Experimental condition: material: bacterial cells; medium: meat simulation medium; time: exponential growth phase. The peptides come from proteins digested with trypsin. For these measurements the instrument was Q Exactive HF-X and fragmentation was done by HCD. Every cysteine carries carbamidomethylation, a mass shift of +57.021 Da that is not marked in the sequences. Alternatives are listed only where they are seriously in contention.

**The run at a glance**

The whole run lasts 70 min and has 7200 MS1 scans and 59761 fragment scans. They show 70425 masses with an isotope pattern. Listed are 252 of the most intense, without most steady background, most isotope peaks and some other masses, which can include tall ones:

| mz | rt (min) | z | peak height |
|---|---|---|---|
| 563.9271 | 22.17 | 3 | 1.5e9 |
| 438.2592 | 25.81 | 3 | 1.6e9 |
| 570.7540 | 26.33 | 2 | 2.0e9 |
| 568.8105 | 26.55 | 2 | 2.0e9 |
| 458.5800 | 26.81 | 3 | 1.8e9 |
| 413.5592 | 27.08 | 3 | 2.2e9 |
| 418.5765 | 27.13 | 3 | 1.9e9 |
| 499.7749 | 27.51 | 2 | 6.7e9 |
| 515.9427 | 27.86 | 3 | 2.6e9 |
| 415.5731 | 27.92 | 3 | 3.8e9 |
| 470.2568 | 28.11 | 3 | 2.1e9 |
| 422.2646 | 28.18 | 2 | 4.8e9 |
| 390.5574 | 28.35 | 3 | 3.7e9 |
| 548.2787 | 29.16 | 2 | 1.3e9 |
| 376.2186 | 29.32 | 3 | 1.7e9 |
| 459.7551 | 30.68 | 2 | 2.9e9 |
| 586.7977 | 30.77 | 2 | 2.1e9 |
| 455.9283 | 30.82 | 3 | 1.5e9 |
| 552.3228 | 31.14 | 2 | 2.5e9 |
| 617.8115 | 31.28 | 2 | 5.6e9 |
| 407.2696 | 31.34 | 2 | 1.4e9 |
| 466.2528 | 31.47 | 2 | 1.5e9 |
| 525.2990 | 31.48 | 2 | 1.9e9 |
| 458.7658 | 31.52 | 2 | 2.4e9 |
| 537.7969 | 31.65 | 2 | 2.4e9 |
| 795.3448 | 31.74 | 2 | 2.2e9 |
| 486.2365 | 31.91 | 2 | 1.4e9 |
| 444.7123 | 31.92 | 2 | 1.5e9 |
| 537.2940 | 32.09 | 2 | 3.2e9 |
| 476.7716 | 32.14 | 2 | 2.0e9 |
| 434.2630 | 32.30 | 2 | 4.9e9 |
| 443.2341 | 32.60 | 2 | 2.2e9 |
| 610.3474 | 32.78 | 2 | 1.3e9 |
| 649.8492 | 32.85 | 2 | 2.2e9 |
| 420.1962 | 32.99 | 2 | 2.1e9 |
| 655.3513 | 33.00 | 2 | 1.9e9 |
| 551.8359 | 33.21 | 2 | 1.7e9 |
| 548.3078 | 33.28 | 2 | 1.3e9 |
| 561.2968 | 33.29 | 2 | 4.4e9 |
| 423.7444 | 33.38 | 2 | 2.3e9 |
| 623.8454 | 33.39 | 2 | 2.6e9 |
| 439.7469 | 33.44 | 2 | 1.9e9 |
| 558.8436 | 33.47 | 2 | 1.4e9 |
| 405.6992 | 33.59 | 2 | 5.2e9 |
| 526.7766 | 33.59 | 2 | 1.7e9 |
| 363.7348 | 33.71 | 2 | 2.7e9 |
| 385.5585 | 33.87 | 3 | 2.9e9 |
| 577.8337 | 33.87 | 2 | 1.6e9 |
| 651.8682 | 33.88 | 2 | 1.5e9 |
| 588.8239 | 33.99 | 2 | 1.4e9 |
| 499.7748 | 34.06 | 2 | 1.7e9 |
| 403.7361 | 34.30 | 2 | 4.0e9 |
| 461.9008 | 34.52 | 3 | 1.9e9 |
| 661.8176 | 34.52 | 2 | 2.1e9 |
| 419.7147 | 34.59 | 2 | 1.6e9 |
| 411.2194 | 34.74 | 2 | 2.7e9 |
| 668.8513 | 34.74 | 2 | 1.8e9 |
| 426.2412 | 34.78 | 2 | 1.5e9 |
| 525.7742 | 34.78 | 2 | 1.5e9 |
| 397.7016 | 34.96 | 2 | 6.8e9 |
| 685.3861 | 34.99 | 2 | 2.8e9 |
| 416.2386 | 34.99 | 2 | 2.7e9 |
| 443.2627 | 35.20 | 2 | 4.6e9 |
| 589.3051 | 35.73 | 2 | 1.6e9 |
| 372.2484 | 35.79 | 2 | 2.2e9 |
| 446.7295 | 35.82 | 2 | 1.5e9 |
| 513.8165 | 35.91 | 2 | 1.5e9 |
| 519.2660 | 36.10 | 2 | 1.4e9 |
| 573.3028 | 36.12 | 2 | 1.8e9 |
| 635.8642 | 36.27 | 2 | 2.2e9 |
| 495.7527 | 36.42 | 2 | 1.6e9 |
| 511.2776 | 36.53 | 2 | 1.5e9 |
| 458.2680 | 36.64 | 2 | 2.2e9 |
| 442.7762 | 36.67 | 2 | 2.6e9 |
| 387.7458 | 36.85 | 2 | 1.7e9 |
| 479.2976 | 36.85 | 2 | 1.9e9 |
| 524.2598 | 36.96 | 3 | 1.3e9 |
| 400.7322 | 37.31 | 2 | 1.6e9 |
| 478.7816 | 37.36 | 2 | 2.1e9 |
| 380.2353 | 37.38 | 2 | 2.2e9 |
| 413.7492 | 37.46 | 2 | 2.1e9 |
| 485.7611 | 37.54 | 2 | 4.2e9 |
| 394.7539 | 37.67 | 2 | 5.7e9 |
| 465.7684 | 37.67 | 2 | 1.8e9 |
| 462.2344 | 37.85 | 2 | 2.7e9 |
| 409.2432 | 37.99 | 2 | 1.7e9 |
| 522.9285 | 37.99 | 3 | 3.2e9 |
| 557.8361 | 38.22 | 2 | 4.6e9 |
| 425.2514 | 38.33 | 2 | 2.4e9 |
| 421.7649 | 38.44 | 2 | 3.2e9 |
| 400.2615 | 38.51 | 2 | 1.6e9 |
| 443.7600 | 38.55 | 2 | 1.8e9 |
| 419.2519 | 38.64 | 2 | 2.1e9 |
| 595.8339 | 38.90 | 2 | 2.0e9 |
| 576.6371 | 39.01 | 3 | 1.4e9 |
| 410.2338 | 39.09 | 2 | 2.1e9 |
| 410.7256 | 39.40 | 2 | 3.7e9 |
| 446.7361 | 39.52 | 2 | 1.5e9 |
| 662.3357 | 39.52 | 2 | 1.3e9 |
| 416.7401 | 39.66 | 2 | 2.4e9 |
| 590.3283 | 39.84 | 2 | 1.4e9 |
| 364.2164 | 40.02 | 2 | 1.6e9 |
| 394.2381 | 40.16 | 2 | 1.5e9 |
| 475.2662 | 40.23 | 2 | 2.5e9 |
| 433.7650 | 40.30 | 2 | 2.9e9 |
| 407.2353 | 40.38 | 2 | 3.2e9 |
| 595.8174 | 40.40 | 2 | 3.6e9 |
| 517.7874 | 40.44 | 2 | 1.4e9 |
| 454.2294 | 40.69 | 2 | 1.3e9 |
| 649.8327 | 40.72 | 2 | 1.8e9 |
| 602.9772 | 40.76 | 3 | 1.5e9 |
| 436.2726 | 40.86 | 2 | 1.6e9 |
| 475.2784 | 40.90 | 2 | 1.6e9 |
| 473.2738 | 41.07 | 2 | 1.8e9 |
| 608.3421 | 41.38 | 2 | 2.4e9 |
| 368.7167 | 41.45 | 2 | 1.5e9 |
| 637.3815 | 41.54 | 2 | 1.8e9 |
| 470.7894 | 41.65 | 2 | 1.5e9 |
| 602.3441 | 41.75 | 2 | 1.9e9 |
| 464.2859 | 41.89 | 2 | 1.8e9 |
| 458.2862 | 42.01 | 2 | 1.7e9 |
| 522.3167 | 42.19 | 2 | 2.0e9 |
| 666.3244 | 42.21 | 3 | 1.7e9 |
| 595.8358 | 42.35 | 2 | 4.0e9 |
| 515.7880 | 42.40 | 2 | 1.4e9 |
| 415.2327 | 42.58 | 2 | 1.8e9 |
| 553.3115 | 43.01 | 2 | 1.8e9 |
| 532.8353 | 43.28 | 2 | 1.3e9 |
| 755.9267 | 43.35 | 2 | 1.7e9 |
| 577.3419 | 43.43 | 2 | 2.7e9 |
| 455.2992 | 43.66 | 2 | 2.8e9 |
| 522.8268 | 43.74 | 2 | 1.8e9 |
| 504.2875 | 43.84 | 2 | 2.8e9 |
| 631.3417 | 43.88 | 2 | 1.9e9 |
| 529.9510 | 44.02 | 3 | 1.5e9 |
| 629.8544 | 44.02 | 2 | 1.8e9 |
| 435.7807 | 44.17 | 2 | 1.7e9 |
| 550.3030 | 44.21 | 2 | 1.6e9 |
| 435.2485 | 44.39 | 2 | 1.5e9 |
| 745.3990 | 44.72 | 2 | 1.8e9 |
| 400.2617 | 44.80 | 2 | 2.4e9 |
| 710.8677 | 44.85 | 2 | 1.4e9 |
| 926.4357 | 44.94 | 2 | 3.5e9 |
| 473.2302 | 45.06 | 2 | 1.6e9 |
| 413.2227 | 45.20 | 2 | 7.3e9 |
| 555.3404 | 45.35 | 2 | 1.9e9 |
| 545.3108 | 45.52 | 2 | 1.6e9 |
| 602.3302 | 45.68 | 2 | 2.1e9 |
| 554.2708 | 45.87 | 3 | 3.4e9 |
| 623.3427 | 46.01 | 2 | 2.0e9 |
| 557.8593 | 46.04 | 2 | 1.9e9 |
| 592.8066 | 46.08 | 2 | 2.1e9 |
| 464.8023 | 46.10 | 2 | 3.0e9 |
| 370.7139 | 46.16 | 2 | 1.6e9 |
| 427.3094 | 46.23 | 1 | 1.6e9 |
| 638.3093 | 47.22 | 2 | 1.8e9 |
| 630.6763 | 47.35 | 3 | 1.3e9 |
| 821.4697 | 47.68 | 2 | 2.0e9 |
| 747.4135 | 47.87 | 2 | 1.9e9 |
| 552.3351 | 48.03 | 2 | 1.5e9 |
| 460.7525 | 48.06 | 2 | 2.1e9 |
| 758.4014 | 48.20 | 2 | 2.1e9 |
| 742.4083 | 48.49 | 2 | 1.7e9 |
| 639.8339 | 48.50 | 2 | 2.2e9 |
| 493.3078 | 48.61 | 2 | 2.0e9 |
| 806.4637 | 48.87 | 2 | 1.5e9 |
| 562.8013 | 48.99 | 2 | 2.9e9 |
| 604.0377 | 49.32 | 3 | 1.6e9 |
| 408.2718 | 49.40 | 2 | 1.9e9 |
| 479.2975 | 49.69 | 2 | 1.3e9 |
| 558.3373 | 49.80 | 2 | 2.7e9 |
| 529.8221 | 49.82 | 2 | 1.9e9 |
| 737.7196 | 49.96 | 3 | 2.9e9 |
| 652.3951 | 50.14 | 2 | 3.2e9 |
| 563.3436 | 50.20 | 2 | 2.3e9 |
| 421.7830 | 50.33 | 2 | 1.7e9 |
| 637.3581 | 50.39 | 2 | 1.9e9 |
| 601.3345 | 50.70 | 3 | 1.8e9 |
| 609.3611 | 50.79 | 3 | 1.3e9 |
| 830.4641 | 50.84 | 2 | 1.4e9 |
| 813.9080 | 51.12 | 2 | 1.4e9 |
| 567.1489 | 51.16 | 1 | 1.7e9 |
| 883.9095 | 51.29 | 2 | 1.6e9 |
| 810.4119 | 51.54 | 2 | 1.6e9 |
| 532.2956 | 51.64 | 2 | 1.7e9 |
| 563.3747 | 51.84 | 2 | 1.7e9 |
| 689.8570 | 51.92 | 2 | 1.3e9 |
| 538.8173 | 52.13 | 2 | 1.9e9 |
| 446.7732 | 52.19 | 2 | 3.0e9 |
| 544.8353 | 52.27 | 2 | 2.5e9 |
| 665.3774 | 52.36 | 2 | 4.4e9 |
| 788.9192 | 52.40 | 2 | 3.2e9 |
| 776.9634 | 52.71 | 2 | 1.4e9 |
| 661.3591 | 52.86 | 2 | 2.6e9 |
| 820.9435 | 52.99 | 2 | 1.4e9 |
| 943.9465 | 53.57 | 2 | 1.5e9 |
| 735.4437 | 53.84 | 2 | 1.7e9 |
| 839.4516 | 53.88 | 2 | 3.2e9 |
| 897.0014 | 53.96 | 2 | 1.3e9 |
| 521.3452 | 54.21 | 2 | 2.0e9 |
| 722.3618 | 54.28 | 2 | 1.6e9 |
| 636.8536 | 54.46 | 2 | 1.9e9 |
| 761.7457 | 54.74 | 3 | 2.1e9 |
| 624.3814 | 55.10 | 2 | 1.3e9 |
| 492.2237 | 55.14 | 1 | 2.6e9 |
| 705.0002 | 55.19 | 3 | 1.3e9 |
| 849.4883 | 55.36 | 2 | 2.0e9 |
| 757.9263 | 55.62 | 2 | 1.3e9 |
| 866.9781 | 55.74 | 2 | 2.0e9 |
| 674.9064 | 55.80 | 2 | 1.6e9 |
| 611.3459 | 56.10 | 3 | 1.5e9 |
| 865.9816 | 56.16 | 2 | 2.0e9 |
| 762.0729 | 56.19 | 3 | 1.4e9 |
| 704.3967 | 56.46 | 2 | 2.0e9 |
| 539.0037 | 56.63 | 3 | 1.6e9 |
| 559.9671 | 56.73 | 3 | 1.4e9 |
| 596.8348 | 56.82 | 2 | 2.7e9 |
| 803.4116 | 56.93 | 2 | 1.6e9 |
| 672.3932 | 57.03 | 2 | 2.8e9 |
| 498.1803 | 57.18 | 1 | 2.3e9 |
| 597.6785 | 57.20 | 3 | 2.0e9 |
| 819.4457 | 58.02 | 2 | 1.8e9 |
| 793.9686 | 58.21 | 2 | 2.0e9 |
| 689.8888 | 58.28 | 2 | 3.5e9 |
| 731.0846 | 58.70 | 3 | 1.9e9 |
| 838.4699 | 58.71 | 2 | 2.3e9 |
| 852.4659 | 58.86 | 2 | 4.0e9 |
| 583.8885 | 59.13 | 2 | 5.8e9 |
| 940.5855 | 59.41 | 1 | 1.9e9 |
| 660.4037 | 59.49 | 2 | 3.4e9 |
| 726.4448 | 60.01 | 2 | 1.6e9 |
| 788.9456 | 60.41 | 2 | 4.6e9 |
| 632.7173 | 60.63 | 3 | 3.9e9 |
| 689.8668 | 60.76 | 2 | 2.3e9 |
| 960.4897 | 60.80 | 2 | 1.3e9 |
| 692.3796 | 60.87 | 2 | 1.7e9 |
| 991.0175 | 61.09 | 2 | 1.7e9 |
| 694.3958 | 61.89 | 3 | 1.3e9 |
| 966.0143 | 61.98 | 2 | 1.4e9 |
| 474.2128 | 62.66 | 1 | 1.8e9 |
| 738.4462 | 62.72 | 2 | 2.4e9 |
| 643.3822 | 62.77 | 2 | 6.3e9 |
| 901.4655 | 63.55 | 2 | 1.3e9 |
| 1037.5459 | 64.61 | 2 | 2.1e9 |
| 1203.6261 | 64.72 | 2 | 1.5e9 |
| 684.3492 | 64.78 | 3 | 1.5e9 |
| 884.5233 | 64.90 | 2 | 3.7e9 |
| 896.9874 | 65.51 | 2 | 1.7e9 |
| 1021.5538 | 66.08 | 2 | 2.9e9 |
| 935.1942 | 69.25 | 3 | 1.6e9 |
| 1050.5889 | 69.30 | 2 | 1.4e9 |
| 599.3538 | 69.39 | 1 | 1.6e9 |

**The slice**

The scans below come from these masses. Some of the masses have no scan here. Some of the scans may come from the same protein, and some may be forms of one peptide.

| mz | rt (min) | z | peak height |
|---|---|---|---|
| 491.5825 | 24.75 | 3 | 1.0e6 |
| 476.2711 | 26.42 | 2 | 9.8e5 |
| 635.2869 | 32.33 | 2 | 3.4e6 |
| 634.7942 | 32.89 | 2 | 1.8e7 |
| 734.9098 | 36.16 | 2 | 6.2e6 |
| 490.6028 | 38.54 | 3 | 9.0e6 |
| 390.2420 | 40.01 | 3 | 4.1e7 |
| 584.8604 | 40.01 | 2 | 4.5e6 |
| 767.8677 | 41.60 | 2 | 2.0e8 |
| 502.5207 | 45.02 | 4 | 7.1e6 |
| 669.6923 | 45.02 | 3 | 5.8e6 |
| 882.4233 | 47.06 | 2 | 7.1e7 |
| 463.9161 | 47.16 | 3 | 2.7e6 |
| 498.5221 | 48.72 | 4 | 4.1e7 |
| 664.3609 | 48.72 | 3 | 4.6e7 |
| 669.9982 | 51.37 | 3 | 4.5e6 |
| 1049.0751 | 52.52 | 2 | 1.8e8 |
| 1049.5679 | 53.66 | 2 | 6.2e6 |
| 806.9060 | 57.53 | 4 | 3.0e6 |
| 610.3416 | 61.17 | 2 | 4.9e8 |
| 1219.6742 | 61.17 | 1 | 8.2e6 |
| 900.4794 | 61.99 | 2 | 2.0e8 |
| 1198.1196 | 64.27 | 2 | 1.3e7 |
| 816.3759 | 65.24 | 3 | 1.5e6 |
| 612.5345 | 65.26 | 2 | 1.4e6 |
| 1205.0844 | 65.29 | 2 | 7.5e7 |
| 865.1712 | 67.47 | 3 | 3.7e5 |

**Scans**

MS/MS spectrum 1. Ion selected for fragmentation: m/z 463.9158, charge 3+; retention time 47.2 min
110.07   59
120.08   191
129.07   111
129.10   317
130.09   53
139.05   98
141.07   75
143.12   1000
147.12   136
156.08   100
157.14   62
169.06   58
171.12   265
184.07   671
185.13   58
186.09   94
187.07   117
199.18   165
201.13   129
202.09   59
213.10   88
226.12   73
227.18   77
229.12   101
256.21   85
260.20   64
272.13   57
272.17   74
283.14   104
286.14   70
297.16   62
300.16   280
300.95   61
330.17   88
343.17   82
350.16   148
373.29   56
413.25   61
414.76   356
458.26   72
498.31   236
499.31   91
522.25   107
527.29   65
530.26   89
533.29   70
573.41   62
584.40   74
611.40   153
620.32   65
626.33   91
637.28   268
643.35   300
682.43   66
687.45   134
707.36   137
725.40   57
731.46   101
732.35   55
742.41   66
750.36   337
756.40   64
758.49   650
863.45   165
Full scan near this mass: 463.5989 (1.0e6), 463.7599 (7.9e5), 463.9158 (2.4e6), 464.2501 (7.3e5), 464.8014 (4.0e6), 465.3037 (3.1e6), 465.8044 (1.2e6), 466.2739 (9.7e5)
Matches:
1. AGVDALIIDTAHGH, probability 99%
Protein: Inosine-5'-monophosphate dehydrogenase (guaB, A0A1D2KFH5)
Assigned peaks:
156.08,y1
213.10,y2
350.16,y3
522.25,y5
637.28,y6
750.36,y7
863.45,y8
129.07,b2
343.17,b4
527.29,b6
732.35,y7-H2O
110.07,imm. H

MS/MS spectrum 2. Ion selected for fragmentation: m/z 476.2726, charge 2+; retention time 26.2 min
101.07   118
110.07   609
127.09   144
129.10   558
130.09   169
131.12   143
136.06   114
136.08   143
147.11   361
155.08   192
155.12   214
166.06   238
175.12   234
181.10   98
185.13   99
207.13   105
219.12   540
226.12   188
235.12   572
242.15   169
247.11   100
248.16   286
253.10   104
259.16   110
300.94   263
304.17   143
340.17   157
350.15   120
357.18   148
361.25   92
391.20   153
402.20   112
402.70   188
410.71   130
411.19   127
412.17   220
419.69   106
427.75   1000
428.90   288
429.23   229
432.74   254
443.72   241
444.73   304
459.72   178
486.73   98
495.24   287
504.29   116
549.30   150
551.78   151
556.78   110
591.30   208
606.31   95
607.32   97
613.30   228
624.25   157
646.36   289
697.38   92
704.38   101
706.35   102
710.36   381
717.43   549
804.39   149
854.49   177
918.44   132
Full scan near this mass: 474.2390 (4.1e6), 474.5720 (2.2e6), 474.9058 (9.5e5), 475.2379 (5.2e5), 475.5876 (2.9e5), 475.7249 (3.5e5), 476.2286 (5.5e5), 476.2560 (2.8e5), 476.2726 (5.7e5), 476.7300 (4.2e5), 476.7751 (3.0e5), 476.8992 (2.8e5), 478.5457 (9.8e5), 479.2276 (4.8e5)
Matches:
1. PHDIQITK, probability 99%
Protein: Inosine-5'-monophosphate dehydrogenase (guaB, A0A1D2KFH5)
Assigned peaks:
147.11,y1
248.16,y2
361.25,y3
717.43,y6
854.49,y7
427.75,y7++
235.12,b2
350.15,b3
591.30,b5
704.38,b6
129.10,y1-H2O
130.09,y1-NH3
207.13,a2
357.18,int DIQ
101.07,imm. Q
110.07,imm. H

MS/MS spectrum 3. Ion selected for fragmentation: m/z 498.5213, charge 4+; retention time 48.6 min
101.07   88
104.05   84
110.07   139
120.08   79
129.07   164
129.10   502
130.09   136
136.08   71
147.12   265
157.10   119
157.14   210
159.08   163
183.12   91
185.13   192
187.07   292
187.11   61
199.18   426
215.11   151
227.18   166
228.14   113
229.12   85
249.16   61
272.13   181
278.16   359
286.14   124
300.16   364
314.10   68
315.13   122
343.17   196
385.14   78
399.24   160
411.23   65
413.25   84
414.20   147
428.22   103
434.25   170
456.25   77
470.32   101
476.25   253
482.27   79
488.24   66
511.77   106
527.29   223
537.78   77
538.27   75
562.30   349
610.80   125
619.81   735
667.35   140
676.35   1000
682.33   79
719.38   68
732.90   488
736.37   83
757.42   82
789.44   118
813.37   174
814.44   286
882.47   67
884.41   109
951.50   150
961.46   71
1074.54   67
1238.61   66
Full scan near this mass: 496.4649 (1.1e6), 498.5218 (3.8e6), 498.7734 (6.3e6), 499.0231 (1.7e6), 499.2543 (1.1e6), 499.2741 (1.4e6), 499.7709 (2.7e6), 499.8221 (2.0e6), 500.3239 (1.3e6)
Against scan 1, this peptide measures about 601.33 Da heavier. Shared peaks include that scan's b2, b4 and b6. Moved by the same mass: scan 1's y1 to 757.42 (y7 here), y2 to 814.44 (y8 here), y3 to 951.50 (y9 here), y6 to 1238.61 (y12 here).
Matches:
1. AGVDALIIDTAHGHSVGVMK, probability 99%
Protein: Inosine-5'-monophosphate dehydrogenase (guaB, A0A1D2KFH5)
Assigned peaks:
147.12,y1
278.16,y2
434.25,y4
757.42,y7
814.44,y8
951.50,y9
476.25,y9++
511.77,y10++
562.30,y11++
1238.61,y12
619.81,y12++
676.35,y13++
732.90,y14++
789.44,y15++
882.47,y17++
129.07,b2
228.14,b3
343.17,b4
414.20,b5
527.29,b6
129.10,y1-H2O
130.09,y1-NH3
610.80,y12-H2O++
667.35,y13-H2O++
101.07,a2
157.10,int GV
157.14,int AL-CO
159.08,int DA-CO
185.13,int AL
187.07,int DA
187.11,int SV
199.18,int LI-CO
215.11,int VD
227.18,int LI
229.12,int ID
272.13,int GVD
286.14,int VDA
300.16,int DAL
413.25,int DALI
104.05,imm. M
110.07,imm. H

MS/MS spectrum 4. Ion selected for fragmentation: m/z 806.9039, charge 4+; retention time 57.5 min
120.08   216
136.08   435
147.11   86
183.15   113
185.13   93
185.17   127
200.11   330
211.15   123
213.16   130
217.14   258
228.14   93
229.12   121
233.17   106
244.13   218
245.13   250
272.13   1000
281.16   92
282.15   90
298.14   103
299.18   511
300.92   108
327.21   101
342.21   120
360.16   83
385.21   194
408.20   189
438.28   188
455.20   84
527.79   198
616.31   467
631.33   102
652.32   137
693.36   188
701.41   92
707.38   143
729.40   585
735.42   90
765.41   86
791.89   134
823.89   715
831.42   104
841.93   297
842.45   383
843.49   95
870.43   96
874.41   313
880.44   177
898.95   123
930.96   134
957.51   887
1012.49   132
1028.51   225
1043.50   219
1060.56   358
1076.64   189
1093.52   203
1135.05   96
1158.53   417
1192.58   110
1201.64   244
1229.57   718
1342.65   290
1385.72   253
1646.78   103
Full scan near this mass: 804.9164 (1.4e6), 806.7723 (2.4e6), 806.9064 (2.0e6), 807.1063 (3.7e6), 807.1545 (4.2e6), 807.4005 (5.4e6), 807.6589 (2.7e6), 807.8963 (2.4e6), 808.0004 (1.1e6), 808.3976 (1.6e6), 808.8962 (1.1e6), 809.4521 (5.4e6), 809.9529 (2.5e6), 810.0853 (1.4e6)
Matches:
1. RSESGVIIDPFYLTPDNQVFDAEHLM[Oxidation]SK, probability 90%
Protein: Inosine-5'-monophosphate dehydrogenase (guaB, A0A1D2KFH5)
Assigned peaks:
147.11,y1
631.33,y5
831.42,y7
1093.52,y9
1192.58,y10
1646.78,y14
823.89,y14++
874.41,y15++
930.96,y16++
1012.49,y17++
870.43,y22+++
616.31,b6
729.40,b7
957.51,b9
527.79,b10++
1201.64,b11
791.89,y14-CH4SO++
898.95,y16-CH4SO++
701.41,a7
244.13,int SGV
342.21,int IID
360.16,int DPF
408.20,int PFY
455.20,int PDNQ
120.08,imm. F
136.08,imm. Y
Another precursor seems to contribute: DGVIADYDITAAMMK (2+), giving b3 272.13, b4 385.21, y6 652.32, y7 765.41, y8 880.44, y9 1043.50, y10 1158.53, y11 1229.57, y12 1342.65

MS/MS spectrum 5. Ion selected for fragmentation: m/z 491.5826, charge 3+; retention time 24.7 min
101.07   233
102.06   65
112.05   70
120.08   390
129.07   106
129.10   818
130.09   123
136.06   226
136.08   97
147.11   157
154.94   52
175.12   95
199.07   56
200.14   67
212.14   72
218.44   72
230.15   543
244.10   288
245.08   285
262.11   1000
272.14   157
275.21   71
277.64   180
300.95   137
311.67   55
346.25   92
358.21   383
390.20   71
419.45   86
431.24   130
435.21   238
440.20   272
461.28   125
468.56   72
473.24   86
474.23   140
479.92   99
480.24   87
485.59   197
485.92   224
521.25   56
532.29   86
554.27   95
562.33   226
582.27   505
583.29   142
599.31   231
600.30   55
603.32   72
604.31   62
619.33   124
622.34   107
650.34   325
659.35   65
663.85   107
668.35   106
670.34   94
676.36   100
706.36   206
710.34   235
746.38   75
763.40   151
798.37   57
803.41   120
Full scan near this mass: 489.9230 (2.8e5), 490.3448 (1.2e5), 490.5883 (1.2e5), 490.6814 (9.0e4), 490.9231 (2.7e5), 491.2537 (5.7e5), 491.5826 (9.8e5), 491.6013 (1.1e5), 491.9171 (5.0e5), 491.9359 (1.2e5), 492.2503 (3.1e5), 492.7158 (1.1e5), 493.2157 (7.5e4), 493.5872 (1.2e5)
Matches:
1. DRYFQSNTDAKK, probability 99%
Protein: Inosine-5'-monophosphate dehydrogenase (guaB, A0A1D2KFH5)
Assigned peaks:
147.11,y1
275.21,y2
346.25,y3
461.28,y4
562.33,y5
676.36,y6
763.40,y7
272.14,b2
435.21,b3
582.27,b4
710.34,b5
129.10,y1-H2O
130.09,y1-NH3
659.35,y6-NH3
746.38,y7-NH3
670.34,y11-H2O++
101.07,imm. Q
120.08,imm. F
136.08,imm. Y

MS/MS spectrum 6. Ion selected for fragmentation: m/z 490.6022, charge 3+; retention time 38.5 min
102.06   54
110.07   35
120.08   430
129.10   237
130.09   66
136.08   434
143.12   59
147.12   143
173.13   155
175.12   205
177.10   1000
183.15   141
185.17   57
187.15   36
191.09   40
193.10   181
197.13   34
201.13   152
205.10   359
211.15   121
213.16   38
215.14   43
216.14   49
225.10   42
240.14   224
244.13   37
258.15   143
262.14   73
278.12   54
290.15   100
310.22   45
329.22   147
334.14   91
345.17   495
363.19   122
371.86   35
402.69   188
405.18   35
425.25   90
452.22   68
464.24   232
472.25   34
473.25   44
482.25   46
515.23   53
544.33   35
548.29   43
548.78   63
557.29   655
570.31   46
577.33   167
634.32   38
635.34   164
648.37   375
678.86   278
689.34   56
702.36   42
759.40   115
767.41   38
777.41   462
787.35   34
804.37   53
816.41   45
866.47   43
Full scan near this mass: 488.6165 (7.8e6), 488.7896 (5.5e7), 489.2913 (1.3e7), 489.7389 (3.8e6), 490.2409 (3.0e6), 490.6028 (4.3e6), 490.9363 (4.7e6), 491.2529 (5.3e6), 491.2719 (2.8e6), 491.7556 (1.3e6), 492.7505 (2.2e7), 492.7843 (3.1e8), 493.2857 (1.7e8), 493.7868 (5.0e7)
Matches:
1. ISGVPIVN[Deamidated]NREDR, probability 99%
Protein: Inosine-5'-monophosphate dehydrogenase (guaB, A0A1D2KFH5)
Assigned peaks:
175.12,y1
290.15,y2
689.34,y5
345.17,y5++
804.37,y6
402.69,y6++
452.22,y7++
557.29,y9++
635.34,y11++
678.86,y12++
201.13,b2
258.15,b3
787.35,y6-NH3
548.29,y9-H2O++
548.78,y9-NH3++
240.14,b3-H2O
173.13,a2
244.13,int SGV
310.22,int VPI
425.25,int PIVN[Deamidated]
515.23,int N[Deamidated]NRE
102.06,imm. E

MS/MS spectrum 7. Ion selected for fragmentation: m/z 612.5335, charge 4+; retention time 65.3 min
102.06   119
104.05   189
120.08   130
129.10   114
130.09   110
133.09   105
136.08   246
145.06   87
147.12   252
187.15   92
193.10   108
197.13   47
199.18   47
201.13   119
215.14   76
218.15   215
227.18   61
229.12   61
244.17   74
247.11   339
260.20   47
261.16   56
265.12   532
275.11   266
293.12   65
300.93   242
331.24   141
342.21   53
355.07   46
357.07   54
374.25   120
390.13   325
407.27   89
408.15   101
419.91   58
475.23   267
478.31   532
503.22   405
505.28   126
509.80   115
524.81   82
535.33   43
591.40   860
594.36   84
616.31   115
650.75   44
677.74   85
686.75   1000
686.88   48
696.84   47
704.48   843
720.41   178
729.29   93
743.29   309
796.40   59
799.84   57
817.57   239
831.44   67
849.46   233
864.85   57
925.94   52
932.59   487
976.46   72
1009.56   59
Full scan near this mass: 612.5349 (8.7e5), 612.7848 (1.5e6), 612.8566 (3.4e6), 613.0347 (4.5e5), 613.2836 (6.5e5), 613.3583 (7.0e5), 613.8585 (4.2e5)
Matches:
1. SGMGYTGSDSIYDLIENAQFIK + a calcium ion in place of two protons (+37.947 Da) (site open), probability 40%
Protein: Inosine-5'-monophosphate dehydrogenase (guaB, A0A1D2KFH5), if the peptide is right
Assigned peaks:
147.12,y1
260.20,y2
407.27,y3
535.33,y4
720.41,y6
849.46,y7
796.40,y13++
925.94,y16++
976.46,y17++
145.06,b2
129.10,y1-H2O
130.09,y1-NH3
831.44,y7-H2O
102.06,imm. E
104.05,imm. M
120.08,imm. F
136.08,imm. Y

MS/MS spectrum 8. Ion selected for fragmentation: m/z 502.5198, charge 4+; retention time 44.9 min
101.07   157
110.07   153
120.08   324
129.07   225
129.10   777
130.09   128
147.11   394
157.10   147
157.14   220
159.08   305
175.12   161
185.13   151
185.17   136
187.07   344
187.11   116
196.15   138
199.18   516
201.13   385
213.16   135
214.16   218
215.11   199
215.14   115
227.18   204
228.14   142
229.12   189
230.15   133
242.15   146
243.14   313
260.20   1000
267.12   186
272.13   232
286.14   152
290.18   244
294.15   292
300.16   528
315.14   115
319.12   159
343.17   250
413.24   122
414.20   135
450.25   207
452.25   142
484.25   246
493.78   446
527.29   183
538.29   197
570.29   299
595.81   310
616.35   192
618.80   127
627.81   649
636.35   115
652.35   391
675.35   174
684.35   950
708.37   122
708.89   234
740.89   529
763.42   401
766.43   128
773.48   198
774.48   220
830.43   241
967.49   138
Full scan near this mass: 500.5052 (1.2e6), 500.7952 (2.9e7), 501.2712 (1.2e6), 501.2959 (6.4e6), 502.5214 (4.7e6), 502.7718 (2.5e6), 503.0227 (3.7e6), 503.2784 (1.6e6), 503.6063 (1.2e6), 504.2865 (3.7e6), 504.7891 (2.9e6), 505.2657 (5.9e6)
Compared with scan 3, this peptide measures about 15.99 Da heavier. Shared peaks include that scan's b2, b3, b4, b5, b6 and y1. Shifted by that mass, divided by the ion's charge: scan 3's y2 to 294.15, y4 to 450.25, y8 to 830.43, y9 to 967.49, y9++ to 484.25.
Matches:
1. AGVDALIIDTAHGHSVGVM[Oxidation]K, probability 99%
Protein: Inosine-5'-monophosphate dehydrogenase (guaB, A0A1D2KFH5)
Assigned peaks:
147.11,y1
294.15,y2
450.25,y4
636.35,y6
830.43,y8
967.49,y9
484.25,y9++
570.29,y11++
627.81,y12++
684.35,y13++
740.89,y14++
129.07,b2
228.14,b3
343.17,b4
414.20,b5
527.29,b6
129.10,y1-H2O
130.09,y1-NH3
230.15,y2-CH4SO
766.43,y8-CH4SO
452.25,y9-CH4SO++
595.81,y12-CH4SO++
618.80,y12-H2O++
652.35,y13-CH4SO++
675.35,y13-H2O++
708.89,y14-CH4SO++
101.07,a2
272.13,int GVD
286.14,int VDA
300.16,int DAL
413.24,int DALI
110.07,imm. H

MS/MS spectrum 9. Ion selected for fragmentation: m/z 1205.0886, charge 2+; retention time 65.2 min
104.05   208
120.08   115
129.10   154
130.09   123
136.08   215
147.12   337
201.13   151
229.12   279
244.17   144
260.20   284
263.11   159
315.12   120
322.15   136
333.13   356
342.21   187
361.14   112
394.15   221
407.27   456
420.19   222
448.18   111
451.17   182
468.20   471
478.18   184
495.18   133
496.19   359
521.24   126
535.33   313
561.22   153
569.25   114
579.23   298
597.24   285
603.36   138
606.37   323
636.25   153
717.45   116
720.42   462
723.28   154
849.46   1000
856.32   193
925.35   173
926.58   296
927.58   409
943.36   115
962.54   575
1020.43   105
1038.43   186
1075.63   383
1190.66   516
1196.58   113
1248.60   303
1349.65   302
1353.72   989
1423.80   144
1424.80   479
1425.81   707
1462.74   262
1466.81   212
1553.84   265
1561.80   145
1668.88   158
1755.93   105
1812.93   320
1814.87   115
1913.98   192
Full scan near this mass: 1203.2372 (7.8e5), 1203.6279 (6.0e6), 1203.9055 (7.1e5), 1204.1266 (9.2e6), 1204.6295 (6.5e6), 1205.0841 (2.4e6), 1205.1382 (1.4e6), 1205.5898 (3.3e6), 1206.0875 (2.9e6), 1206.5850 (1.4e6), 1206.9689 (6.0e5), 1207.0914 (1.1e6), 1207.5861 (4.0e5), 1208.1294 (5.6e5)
Matches:
1. SGMGYTGSDSIYDLIENAQFIK, probability 99%
Protein: Inosine-5'-monophosphate dehydrogenase (guaB, A0A1D2KFH5)
Assigned peaks:
147.12,y1
260.20,y2
407.27,y3
535.33,y4
606.37,y5
720.42,y6
849.46,y7
962.54,y8
1075.63,y9
1190.66,y10
1353.72,y11
1466.81,y12
1553.84,y13
1668.88,y14
1812.93,y16
1913.98,y17
333.13,b4
496.19,b5
597.24,b6
856.32,b9
943.36,b10
129.10,y1-H2O
130.09,y1-NH3
315.12,b4-H2O
478.18,b5-H2O
579.23,b6-H2O
636.25,b7-H2O
925.35,b10-H2O
1038.43,b11-H2O
468.20,a5
569.25,a6
201.13,int SI
322.15,int GYT
361.14,int TGSD
104.05,imm. M
120.08,imm. F
136.08,imm. Y
Another precursor seems to contribute: DLLSEYDFPGDDIPIIQGSALK (2+), giving b2 229.12, b3 342.21, y6 603.36, y9 926.58, y14 1423.80

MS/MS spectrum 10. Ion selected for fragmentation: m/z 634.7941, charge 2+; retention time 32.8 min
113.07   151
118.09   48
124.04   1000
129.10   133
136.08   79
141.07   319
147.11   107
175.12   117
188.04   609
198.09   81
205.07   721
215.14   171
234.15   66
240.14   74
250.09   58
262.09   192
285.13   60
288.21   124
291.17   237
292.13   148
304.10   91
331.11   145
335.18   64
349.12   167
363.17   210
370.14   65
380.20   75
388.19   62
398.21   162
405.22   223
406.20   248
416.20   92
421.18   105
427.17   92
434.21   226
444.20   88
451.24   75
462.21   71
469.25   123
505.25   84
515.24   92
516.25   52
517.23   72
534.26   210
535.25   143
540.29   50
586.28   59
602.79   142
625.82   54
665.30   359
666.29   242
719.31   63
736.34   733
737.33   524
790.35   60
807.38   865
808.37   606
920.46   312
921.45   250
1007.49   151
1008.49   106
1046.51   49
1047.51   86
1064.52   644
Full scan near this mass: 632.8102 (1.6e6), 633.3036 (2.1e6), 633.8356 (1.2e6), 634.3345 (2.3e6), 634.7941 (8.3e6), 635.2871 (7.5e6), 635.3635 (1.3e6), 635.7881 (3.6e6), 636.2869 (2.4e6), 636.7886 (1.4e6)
Matches:
1. GM[Oxidation]GSLAAMENGSK, probability 99%
Protein: Inosine-5'-monophosphate dehydrogenase (guaB, A0A1D2KFH5)
Assigned peaks:
147.11,y1
234.15,y2
291.17,y3
405.22,y4
534.26,y5
665.30,y6
736.34,y7
807.38,y8
920.46,y9
1007.49,y10
1064.52,y11
205.07,b2
262.09,b3
349.12,b4
462.21,b5
129.10,y1-H2O
388.19,y4-NH3
516.25,y5-H2O
517.23,y5-NH3
719.31,y7-NH3
790.35,y8-NH3
1046.51,y11-H2O
141.07,b2-CH4SO
198.09,b3-CH4SO
285.13,b4-CH4SO
331.11,b4-H2O
398.21,b5-CH4SO
444.20,b5-H2O
469.25,b6-CH4SO
515.24,b6-H2O
540.29,b7-CH4SO
586.28,b7-H2O
434.21,a5
602.79,parent-CH4SO++

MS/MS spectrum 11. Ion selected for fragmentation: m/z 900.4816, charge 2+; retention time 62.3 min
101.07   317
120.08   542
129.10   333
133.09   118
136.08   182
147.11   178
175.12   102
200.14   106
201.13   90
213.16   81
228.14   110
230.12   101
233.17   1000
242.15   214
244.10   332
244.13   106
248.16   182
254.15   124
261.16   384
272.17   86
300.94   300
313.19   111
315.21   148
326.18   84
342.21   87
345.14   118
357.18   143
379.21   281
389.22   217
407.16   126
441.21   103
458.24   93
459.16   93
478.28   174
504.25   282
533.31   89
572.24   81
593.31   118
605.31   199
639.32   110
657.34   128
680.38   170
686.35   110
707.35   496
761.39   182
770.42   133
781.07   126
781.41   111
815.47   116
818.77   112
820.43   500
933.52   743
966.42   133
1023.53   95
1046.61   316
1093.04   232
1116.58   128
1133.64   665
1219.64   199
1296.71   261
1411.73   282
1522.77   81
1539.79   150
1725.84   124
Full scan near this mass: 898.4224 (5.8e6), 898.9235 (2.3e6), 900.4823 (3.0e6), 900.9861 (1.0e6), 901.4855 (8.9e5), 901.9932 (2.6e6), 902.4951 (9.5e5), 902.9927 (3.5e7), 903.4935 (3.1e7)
Matches:
1. FIQDYSILINDVMTK, probability 99%
Protein: Inosine-5'-monophosphate dehydrogenase (guaB, A0A1D2KFH5)
Assigned peaks:
147.11,y1
248.16,y2
379.21,y3
478.28,y4
593.31,y5
707.35,y6
820.43,y7
933.52,y8
1046.61,y9
1133.64,y10
1296.71,y11
1411.73,y12
1539.79,y13
261.16,b2
389.22,b3
504.25,b4
129.10,y1-H2O
1522.77,y13-NH3
761.39,y13-H2O++
233.17,a2
200.14,int IN-CO
201.13,int SI
228.14,int IN
242.15,int IQ
244.10,int QD
357.18,int IQD
407.16,int QDY
101.07,imm. Q
120.08,imm. F
136.08,imm. Y

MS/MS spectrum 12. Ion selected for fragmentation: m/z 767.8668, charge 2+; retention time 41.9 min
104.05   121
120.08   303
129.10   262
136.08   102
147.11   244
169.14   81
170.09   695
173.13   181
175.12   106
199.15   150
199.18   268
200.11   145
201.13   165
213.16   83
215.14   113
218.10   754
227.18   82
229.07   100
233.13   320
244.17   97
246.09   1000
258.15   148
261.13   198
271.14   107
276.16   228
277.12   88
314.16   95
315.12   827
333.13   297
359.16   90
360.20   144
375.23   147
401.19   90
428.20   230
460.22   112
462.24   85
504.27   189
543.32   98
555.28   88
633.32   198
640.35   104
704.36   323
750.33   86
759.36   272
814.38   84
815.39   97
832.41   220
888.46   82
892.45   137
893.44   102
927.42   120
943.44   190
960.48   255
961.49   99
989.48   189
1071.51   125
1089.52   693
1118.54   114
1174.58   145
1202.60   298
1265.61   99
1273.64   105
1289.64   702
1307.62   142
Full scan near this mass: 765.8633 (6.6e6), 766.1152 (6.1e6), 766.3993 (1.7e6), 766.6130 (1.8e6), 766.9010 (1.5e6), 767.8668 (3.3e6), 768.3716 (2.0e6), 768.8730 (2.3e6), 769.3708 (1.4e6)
Matches:
1. NMSIEQQAEEVEK, probability 99%
Protein: Inosine-5'-monophosphate dehydrogenase (guaB, A0A1D2KFH5)
Assigned peaks:
147.11,y1
276.16,y2
375.23,y3
504.27,y4
633.32,y5
704.36,y6
832.41,y7
960.48,y8
1089.52,y9
1202.60,y10
1289.64,y11
246.09,b2
333.13,b3
129.10,y1-H2O
258.15,y2-H2O
815.39,y7-NH3
943.44,y8-NH3
1071.51,y9-H2O
229.07,b2-NH3
315.12,b3-H2O
428.20,b4-H2O
218.10,a2
173.13,int SI-CO
200.11,int QA
201.13,int SI
104.05,imm. M

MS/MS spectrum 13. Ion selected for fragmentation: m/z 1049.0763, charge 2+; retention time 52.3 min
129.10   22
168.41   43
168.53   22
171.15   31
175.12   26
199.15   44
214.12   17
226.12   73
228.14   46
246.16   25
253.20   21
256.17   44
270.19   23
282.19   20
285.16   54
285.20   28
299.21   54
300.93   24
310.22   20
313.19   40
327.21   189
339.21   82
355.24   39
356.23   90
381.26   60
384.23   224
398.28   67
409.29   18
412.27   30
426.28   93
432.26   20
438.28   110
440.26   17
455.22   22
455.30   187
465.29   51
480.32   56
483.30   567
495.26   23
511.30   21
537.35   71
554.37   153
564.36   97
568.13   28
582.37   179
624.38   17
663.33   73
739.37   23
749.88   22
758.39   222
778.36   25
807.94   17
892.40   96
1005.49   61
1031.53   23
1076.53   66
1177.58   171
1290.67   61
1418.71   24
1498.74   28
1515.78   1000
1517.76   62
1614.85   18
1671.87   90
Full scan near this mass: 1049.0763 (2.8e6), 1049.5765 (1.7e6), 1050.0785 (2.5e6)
Matches:
1. VVAGVGVPQITAINDCASVAR, probability 99%
Protein: Inosine-5'-monophosphate dehydrogenase (guaB, A0A1D2KFH5)
Assigned peaks:
175.12,y1
246.16,y2
432.26,y4
663.33,y6
778.36,y7
892.40,y8
1005.49,y9
1076.53,y10
1177.58,y11
1290.67,y12
1515.78,y14
758.39,y14++
1614.85,y15
807.94,y15++
1671.87,y16
199.15,b2
270.19,b3
327.21,b4
426.28,b5
483.30,b6
582.37,b7
1498.74,y14-NH3
749.88,y14-NH3++
465.29,b6-H2O
564.36,b7-H2O
171.15,a2
299.21,a4
398.28,a5
455.30,a6
554.37,a7
214.12,int GVG
226.12,int PQ
228.14,int IN
256.17,int VGV
285.16,int AGVG
313.19,int GVGV
339.21,int PQI
438.28,int VPQI
440.26,int PQIT
624.38,int PQITAI

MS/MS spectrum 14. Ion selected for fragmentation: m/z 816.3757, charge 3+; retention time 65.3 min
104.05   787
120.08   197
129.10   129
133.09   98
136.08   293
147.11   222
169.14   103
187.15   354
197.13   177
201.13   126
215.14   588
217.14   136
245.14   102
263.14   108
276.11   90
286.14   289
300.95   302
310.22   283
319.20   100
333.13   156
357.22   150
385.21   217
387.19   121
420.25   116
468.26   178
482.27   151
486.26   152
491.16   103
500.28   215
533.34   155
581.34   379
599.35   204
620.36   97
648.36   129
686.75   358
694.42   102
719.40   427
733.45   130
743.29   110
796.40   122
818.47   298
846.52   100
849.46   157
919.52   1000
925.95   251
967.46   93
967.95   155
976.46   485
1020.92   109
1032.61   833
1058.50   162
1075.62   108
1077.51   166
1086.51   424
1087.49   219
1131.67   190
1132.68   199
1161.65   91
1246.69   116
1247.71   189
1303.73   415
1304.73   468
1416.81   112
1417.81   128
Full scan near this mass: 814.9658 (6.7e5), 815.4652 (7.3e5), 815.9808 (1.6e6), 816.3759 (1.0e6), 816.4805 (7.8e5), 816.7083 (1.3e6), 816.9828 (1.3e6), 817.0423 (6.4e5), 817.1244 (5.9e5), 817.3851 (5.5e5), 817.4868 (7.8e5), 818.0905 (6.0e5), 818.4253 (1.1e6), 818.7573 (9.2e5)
Matches:
1. SGMGYTGSDSIYDLIENAQFIK with a calcium ion in place of two protons (+37.947 Da) (unlocalised), probability 40%
Protein: Inosine-5'-monophosphate dehydrogenase (guaB, A0A1D2KFH5), if the peptide is right
Assigned peaks:
147.11,y1
849.46,y7
1075.62,y9
925.95,y16++
976.46,y17++
1086.51,y19++
276.11,b3
333.13,b4
129.10,y1-H2O
967.46,y17-H2O++
967.95,y17-NH3++
1077.51,y19-H2O++
104.05,imm. M
120.08,imm. F
136.08,imm. Y

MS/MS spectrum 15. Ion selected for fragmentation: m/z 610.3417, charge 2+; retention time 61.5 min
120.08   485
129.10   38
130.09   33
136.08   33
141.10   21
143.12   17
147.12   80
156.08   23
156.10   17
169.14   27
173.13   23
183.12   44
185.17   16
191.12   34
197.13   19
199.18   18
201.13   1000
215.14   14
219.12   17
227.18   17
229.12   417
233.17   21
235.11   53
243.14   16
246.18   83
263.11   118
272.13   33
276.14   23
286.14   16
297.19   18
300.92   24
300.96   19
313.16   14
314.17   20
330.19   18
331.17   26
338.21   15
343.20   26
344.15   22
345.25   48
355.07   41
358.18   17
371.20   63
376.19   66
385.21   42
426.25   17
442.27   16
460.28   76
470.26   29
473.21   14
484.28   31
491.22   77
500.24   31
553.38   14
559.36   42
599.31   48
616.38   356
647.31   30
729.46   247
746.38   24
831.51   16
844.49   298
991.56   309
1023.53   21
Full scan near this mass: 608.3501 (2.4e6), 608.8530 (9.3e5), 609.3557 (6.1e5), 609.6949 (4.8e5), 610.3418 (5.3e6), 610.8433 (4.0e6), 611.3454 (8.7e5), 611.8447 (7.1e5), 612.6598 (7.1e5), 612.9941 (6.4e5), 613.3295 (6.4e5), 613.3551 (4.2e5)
Matches:
1. DLFDLGVDVVK, probability 99%
Protein: Inosine-5'-monophosphate dehydrogenase (guaB, A0A1D2KFH5)
Assigned peaks:
147.12,y1
246.18,y2
345.25,y3
460.28,y4
616.38,y6
729.46,y7
844.49,y8
991.56,y9
229.12,b2
376.19,b3
491.22,b4
129.10,y1-H2O
130.09,y1-NH3
442.27,y4-H2O
358.18,b3-H2O
473.21,b4-H2O
201.13,a2
235.11,int FD-CO
263.11,int FD
286.14,int DLG
314.17,int VDV
371.20,int GVDV
385.21,int DLGV
120.08,imm. F

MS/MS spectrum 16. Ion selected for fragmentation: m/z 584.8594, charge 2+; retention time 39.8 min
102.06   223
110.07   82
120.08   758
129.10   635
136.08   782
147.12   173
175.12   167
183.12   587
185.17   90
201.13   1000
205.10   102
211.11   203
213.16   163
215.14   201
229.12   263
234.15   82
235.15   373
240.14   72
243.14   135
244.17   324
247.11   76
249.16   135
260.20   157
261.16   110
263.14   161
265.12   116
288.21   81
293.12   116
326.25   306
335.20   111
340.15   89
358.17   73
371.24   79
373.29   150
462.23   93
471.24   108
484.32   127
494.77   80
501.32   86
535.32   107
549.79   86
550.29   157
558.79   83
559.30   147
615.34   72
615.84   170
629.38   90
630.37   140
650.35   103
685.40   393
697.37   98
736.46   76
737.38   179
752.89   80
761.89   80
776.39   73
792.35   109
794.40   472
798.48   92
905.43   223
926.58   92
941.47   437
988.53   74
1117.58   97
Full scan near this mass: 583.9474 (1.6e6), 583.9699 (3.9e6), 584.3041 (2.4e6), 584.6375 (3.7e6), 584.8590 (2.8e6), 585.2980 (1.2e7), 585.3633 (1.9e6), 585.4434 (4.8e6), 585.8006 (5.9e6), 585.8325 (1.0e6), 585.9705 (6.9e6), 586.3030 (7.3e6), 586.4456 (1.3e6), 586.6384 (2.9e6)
Matches:
1. IEKLPLVDNK, probability 90%
Protein: Inosine-5'-monophosphate dehydrogenase (guaB, A0A1D2KFH5)
Assigned peaks:
147.12,y1
261.16,y2
685.40,y6
798.48,y7
926.58,y8
243.14,b2
371.24,b3
484.32,b4
129.10,y1-H2O
215.14,a2
102.06,imm. E

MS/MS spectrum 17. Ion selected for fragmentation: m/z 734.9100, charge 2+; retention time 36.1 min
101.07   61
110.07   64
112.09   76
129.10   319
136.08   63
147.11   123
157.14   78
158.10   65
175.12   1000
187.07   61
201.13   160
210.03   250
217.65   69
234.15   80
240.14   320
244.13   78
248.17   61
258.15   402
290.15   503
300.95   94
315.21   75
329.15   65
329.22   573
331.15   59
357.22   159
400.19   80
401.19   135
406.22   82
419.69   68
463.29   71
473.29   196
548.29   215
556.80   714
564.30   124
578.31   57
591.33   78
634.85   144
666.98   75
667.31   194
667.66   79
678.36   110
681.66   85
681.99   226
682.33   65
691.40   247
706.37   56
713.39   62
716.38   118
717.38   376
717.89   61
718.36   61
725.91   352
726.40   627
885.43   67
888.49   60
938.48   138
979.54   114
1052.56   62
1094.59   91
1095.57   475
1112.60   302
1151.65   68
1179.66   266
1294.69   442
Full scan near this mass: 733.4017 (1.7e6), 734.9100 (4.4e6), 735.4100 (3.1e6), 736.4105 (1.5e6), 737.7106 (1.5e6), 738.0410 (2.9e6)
Relative to scan 6, the neutral mass is about 0.98 Da lighter. The peaks in common include scan 6's b2, b3, y1 and y2. Shifted by that mass, divided by the ion's charge: scan 6's y9++ to 556.80, y11++ to 634.85, y12++ to 678.36.
Matches:
1. ISGVPIVNNREDR, probability 90%
Protein: Inosine-5'-monophosphate dehydrogenase (guaB, A0A1D2KFH5)
Assigned peaks:
175.12,y1
290.15,y2
1112.60,y9
556.80,y9++
634.85,y11++
678.36,y12++
201.13,b2
258.15,b3
357.22,b4
1179.66,b11
1294.69,b12
158.10,y1-NH3
885.43,y7-NH3
1094.59,y9-H2O
1095.57,y9-NH3
548.29,y9-NH3++
240.14,b3-H2O
329.22,a4
725.91,parent-H2O++
726.40,parent-NH3++
244.13,int SGV
112.09,imm. R-NH3

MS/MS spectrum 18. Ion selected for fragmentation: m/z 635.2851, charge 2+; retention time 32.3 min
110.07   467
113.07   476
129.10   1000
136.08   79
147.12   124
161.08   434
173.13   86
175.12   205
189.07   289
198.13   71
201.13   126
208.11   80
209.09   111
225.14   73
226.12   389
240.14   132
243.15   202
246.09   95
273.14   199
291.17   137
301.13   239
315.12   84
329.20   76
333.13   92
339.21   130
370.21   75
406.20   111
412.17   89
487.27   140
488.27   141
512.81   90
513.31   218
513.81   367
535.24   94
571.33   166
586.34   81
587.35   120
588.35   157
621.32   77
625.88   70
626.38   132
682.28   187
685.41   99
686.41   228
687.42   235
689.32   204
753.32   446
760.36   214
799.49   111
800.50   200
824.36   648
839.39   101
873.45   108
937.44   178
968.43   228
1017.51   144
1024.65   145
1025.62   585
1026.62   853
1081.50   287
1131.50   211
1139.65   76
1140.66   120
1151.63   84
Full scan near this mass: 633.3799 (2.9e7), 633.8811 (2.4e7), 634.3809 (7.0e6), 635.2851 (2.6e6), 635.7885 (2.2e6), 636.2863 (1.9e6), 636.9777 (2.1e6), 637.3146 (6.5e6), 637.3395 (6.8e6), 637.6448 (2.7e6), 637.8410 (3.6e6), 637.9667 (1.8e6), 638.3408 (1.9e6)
Compared with scan 10, the neutral mass is about 0.98 Da heavier. Shared peaks include that scan's y1 and y3. Moved by the same mass: scan 10's y4 to 406.20, y5 to 535.24.
Matches:
1. GMGSLAAM[Oxidation]EN[Deamidated]GSK, probability 99%
Protein: Inosine-5'-monophosphate dehydrogenase (guaB, A0A1D2KFH5)
Assigned peaks:
147.12,y1
291.17,y3
406.20,y4
535.24,y5
682.28,y6
753.32,y7
824.36,y8
937.44,y9
1081.50,y11
189.07,b2
246.09,b3
333.13,b4
129.10,y1-H2O
689.32,y7-CH4SO
760.36,y8-CH4SO
873.45,y9-CH4SO
315.12,b4-H2O
161.08,a2

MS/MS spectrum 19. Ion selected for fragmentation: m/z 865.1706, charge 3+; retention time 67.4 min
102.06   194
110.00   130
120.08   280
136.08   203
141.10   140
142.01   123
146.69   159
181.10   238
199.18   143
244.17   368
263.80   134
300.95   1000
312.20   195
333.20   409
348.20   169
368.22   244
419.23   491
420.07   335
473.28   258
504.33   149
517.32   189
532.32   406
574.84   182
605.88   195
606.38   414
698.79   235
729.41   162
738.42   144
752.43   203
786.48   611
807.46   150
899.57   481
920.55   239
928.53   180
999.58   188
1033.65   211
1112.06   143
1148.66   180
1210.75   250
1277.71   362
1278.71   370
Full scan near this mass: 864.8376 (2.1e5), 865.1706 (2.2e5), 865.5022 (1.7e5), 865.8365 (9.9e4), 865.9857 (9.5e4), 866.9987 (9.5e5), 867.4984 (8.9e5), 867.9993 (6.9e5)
Matches: unidentified

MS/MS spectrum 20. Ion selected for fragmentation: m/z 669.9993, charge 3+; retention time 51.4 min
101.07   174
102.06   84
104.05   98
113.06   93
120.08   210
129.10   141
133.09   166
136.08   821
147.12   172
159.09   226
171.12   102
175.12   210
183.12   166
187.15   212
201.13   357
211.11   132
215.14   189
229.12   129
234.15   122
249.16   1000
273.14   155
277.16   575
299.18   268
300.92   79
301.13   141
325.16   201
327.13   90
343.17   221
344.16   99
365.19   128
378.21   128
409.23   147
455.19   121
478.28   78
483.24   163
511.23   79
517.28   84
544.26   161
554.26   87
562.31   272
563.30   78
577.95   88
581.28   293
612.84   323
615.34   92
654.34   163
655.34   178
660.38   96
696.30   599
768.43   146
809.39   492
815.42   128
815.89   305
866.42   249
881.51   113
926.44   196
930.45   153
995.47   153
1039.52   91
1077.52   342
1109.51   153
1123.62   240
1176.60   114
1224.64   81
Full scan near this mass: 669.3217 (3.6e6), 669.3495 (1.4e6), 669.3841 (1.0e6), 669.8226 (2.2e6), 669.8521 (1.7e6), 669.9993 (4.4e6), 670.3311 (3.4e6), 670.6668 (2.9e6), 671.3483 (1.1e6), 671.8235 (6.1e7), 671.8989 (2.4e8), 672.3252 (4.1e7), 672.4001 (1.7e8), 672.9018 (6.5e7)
Matches:
1. YLTPDNQVFDAEHLMSK, probability 99%
Protein: Inosine-5'-monophosphate dehydrogenase (guaB, A0A1D2KFH5)
Assigned peaks:
147.12,y1
234.15,y2
365.19,y3
478.28,y4
615.34,y5
815.42,y7
930.45,y8
1077.52,y9
1176.60,y10
815.89,y14++
544.26,y14+++
866.42,y15++
577.95,y15+++
277.16,b2
378.21,b3
129.10,y1-H2O
249.16,a2
327.13,int PDN
455.19,int PDNQ
101.07,imm. Q
102.06,imm. E
104.05,imm. M
120.08,imm. F
136.08,imm. Y

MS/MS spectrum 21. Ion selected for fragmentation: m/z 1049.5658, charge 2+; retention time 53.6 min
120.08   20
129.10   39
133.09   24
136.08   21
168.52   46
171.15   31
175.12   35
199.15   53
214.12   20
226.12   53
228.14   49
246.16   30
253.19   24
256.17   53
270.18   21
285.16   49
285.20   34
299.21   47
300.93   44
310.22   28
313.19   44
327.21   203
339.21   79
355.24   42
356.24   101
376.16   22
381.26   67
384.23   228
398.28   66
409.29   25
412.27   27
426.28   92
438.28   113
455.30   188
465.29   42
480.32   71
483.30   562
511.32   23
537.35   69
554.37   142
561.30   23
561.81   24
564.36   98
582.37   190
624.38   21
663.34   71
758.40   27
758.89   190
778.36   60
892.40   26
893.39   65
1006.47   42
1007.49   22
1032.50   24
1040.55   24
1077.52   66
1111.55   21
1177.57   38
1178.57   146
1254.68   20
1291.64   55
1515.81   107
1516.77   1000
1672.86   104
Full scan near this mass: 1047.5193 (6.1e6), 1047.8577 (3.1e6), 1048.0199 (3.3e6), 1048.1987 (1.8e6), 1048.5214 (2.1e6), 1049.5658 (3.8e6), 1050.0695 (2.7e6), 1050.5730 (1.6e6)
Against scan 13, this peptide measures about 0.98 Da heavier. The peaks in common include that scan's b4, b5, b6, b7, y1, y2, y6 and y7. Moved by the same mass: that scan's y8 to 893.39, y9 to 1006.47, y10 to 1077.52, y11 to 1178.57, y12 to 1291.64.
Matches:
1. VVAGVGVPQITAIN[Deamidated]DCASVAR, probability 99%
Protein: Inosine-5'-monophosphate dehydrogenase (guaB, A0A1D2KFH5)
Assigned peaks:
175.12,y1
246.16,y2
663.34,y6
778.36,y7
893.39,y8
1006.47,y9
1077.52,y10
1178.57,y11
1291.64,y12
1516.77,y14
758.89,y14++
1672.86,y16
199.15,b2
270.18,b3
327.21,b4
426.28,b5
483.30,b6
582.37,b7
465.29,b6-H2O
564.36,b7-H2O
171.15,a2
299.21,a4
398.28,a5
455.30,a6
554.37,a7
214.12,int GVG
226.12,int PQ
228.14,int VAG
256.17,int VGV
285.16,int AGVG
313.19,int GVGV
339.21,int PQI
438.28,int VPQI
624.38,int PQITAI

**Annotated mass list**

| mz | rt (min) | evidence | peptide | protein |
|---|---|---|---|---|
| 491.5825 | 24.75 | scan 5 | DRYFQSNTDAKK | guaB |
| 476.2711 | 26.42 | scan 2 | PHDIQITK | guaB |
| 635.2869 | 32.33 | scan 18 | GMGSLAAM[Oxidation]EN[Deamidated]GSK | guaB |
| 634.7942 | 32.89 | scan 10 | GM[Oxidation]GSLAAMENGSK | guaB |
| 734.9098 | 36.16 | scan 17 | ISGVPIVNNREDR | guaB |
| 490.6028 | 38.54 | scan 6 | ISGVPIVN[Deamidated]NREDR | guaB |
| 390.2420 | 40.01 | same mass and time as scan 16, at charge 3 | IEKLPLVDNK | guaB |
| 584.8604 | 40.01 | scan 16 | IEKLPLVDNK | guaB |
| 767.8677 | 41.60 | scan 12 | NMSIEQQAEEVEK | guaB |
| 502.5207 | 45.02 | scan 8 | AGVDALIIDTAHGHSVGVM[Oxidation]K | guaB |
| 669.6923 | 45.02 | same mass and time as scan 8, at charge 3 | AGVDALIIDTAHGHSVGVM[Oxidation]K | guaB |
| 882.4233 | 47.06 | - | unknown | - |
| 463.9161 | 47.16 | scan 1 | AGVDALIIDTAHGH | guaB |
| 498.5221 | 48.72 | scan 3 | AGVDALIIDTAHGHSVGVMK | guaB |
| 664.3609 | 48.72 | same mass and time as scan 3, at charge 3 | AGVDALIIDTAHGHSVGVMK | guaB |
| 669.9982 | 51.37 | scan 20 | YLTPDNQVFDAEHLMSK | guaB |
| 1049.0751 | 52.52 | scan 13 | VVAGVGVPQITAINDCASVAR | guaB |
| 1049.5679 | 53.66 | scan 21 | VVAGVGVPQITAIN[Deamidated]DCASVAR | guaB |
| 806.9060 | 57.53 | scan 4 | RSESGVIIDPFYLTPDNQVFDAEHLM[Oxidation]SK | guaB |
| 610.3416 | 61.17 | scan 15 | DLFDLGVDVVK | guaB |
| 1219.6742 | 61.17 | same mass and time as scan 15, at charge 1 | DLFDLGVDVVK | guaB |
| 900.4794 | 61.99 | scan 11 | FIQDYSILINDVMTK | guaB |
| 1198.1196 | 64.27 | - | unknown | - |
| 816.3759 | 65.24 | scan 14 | SGMGYTGSDSIYDLIENAQFIK with a calcium ion in place of two protons (+37.947 Da); the site is not settled (only a guess) | guaB, if the peptide is right |
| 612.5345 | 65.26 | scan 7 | SGMGYTGSDSIYDLIENAQFIK + a calcium ion in place of two protons (+37.947 Da) (site open) (only a guess) | guaB, if the peptide is right |
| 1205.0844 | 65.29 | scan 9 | SGMGYTGSDSIYDLIENAQFIK | guaB |
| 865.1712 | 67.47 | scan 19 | unknown | - |

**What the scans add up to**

- Scans 1, 2, 3, 4, 5, 6, 8, 9, 10, 11, 12, 13, 15, 16, 17, 18, 20 and 21: 14 peptides of Inosine-5'-monophosphate dehydrogenase (guaB, A0A1D2KFH5). These scans cover residues 75-87, 90-117, 120-132, 145-159, 183-192, 243-262, 289-299, 312-332, 390-414, 443-464 and 475-482 of its 491 residues. Scans 7 and 14 may belong here too.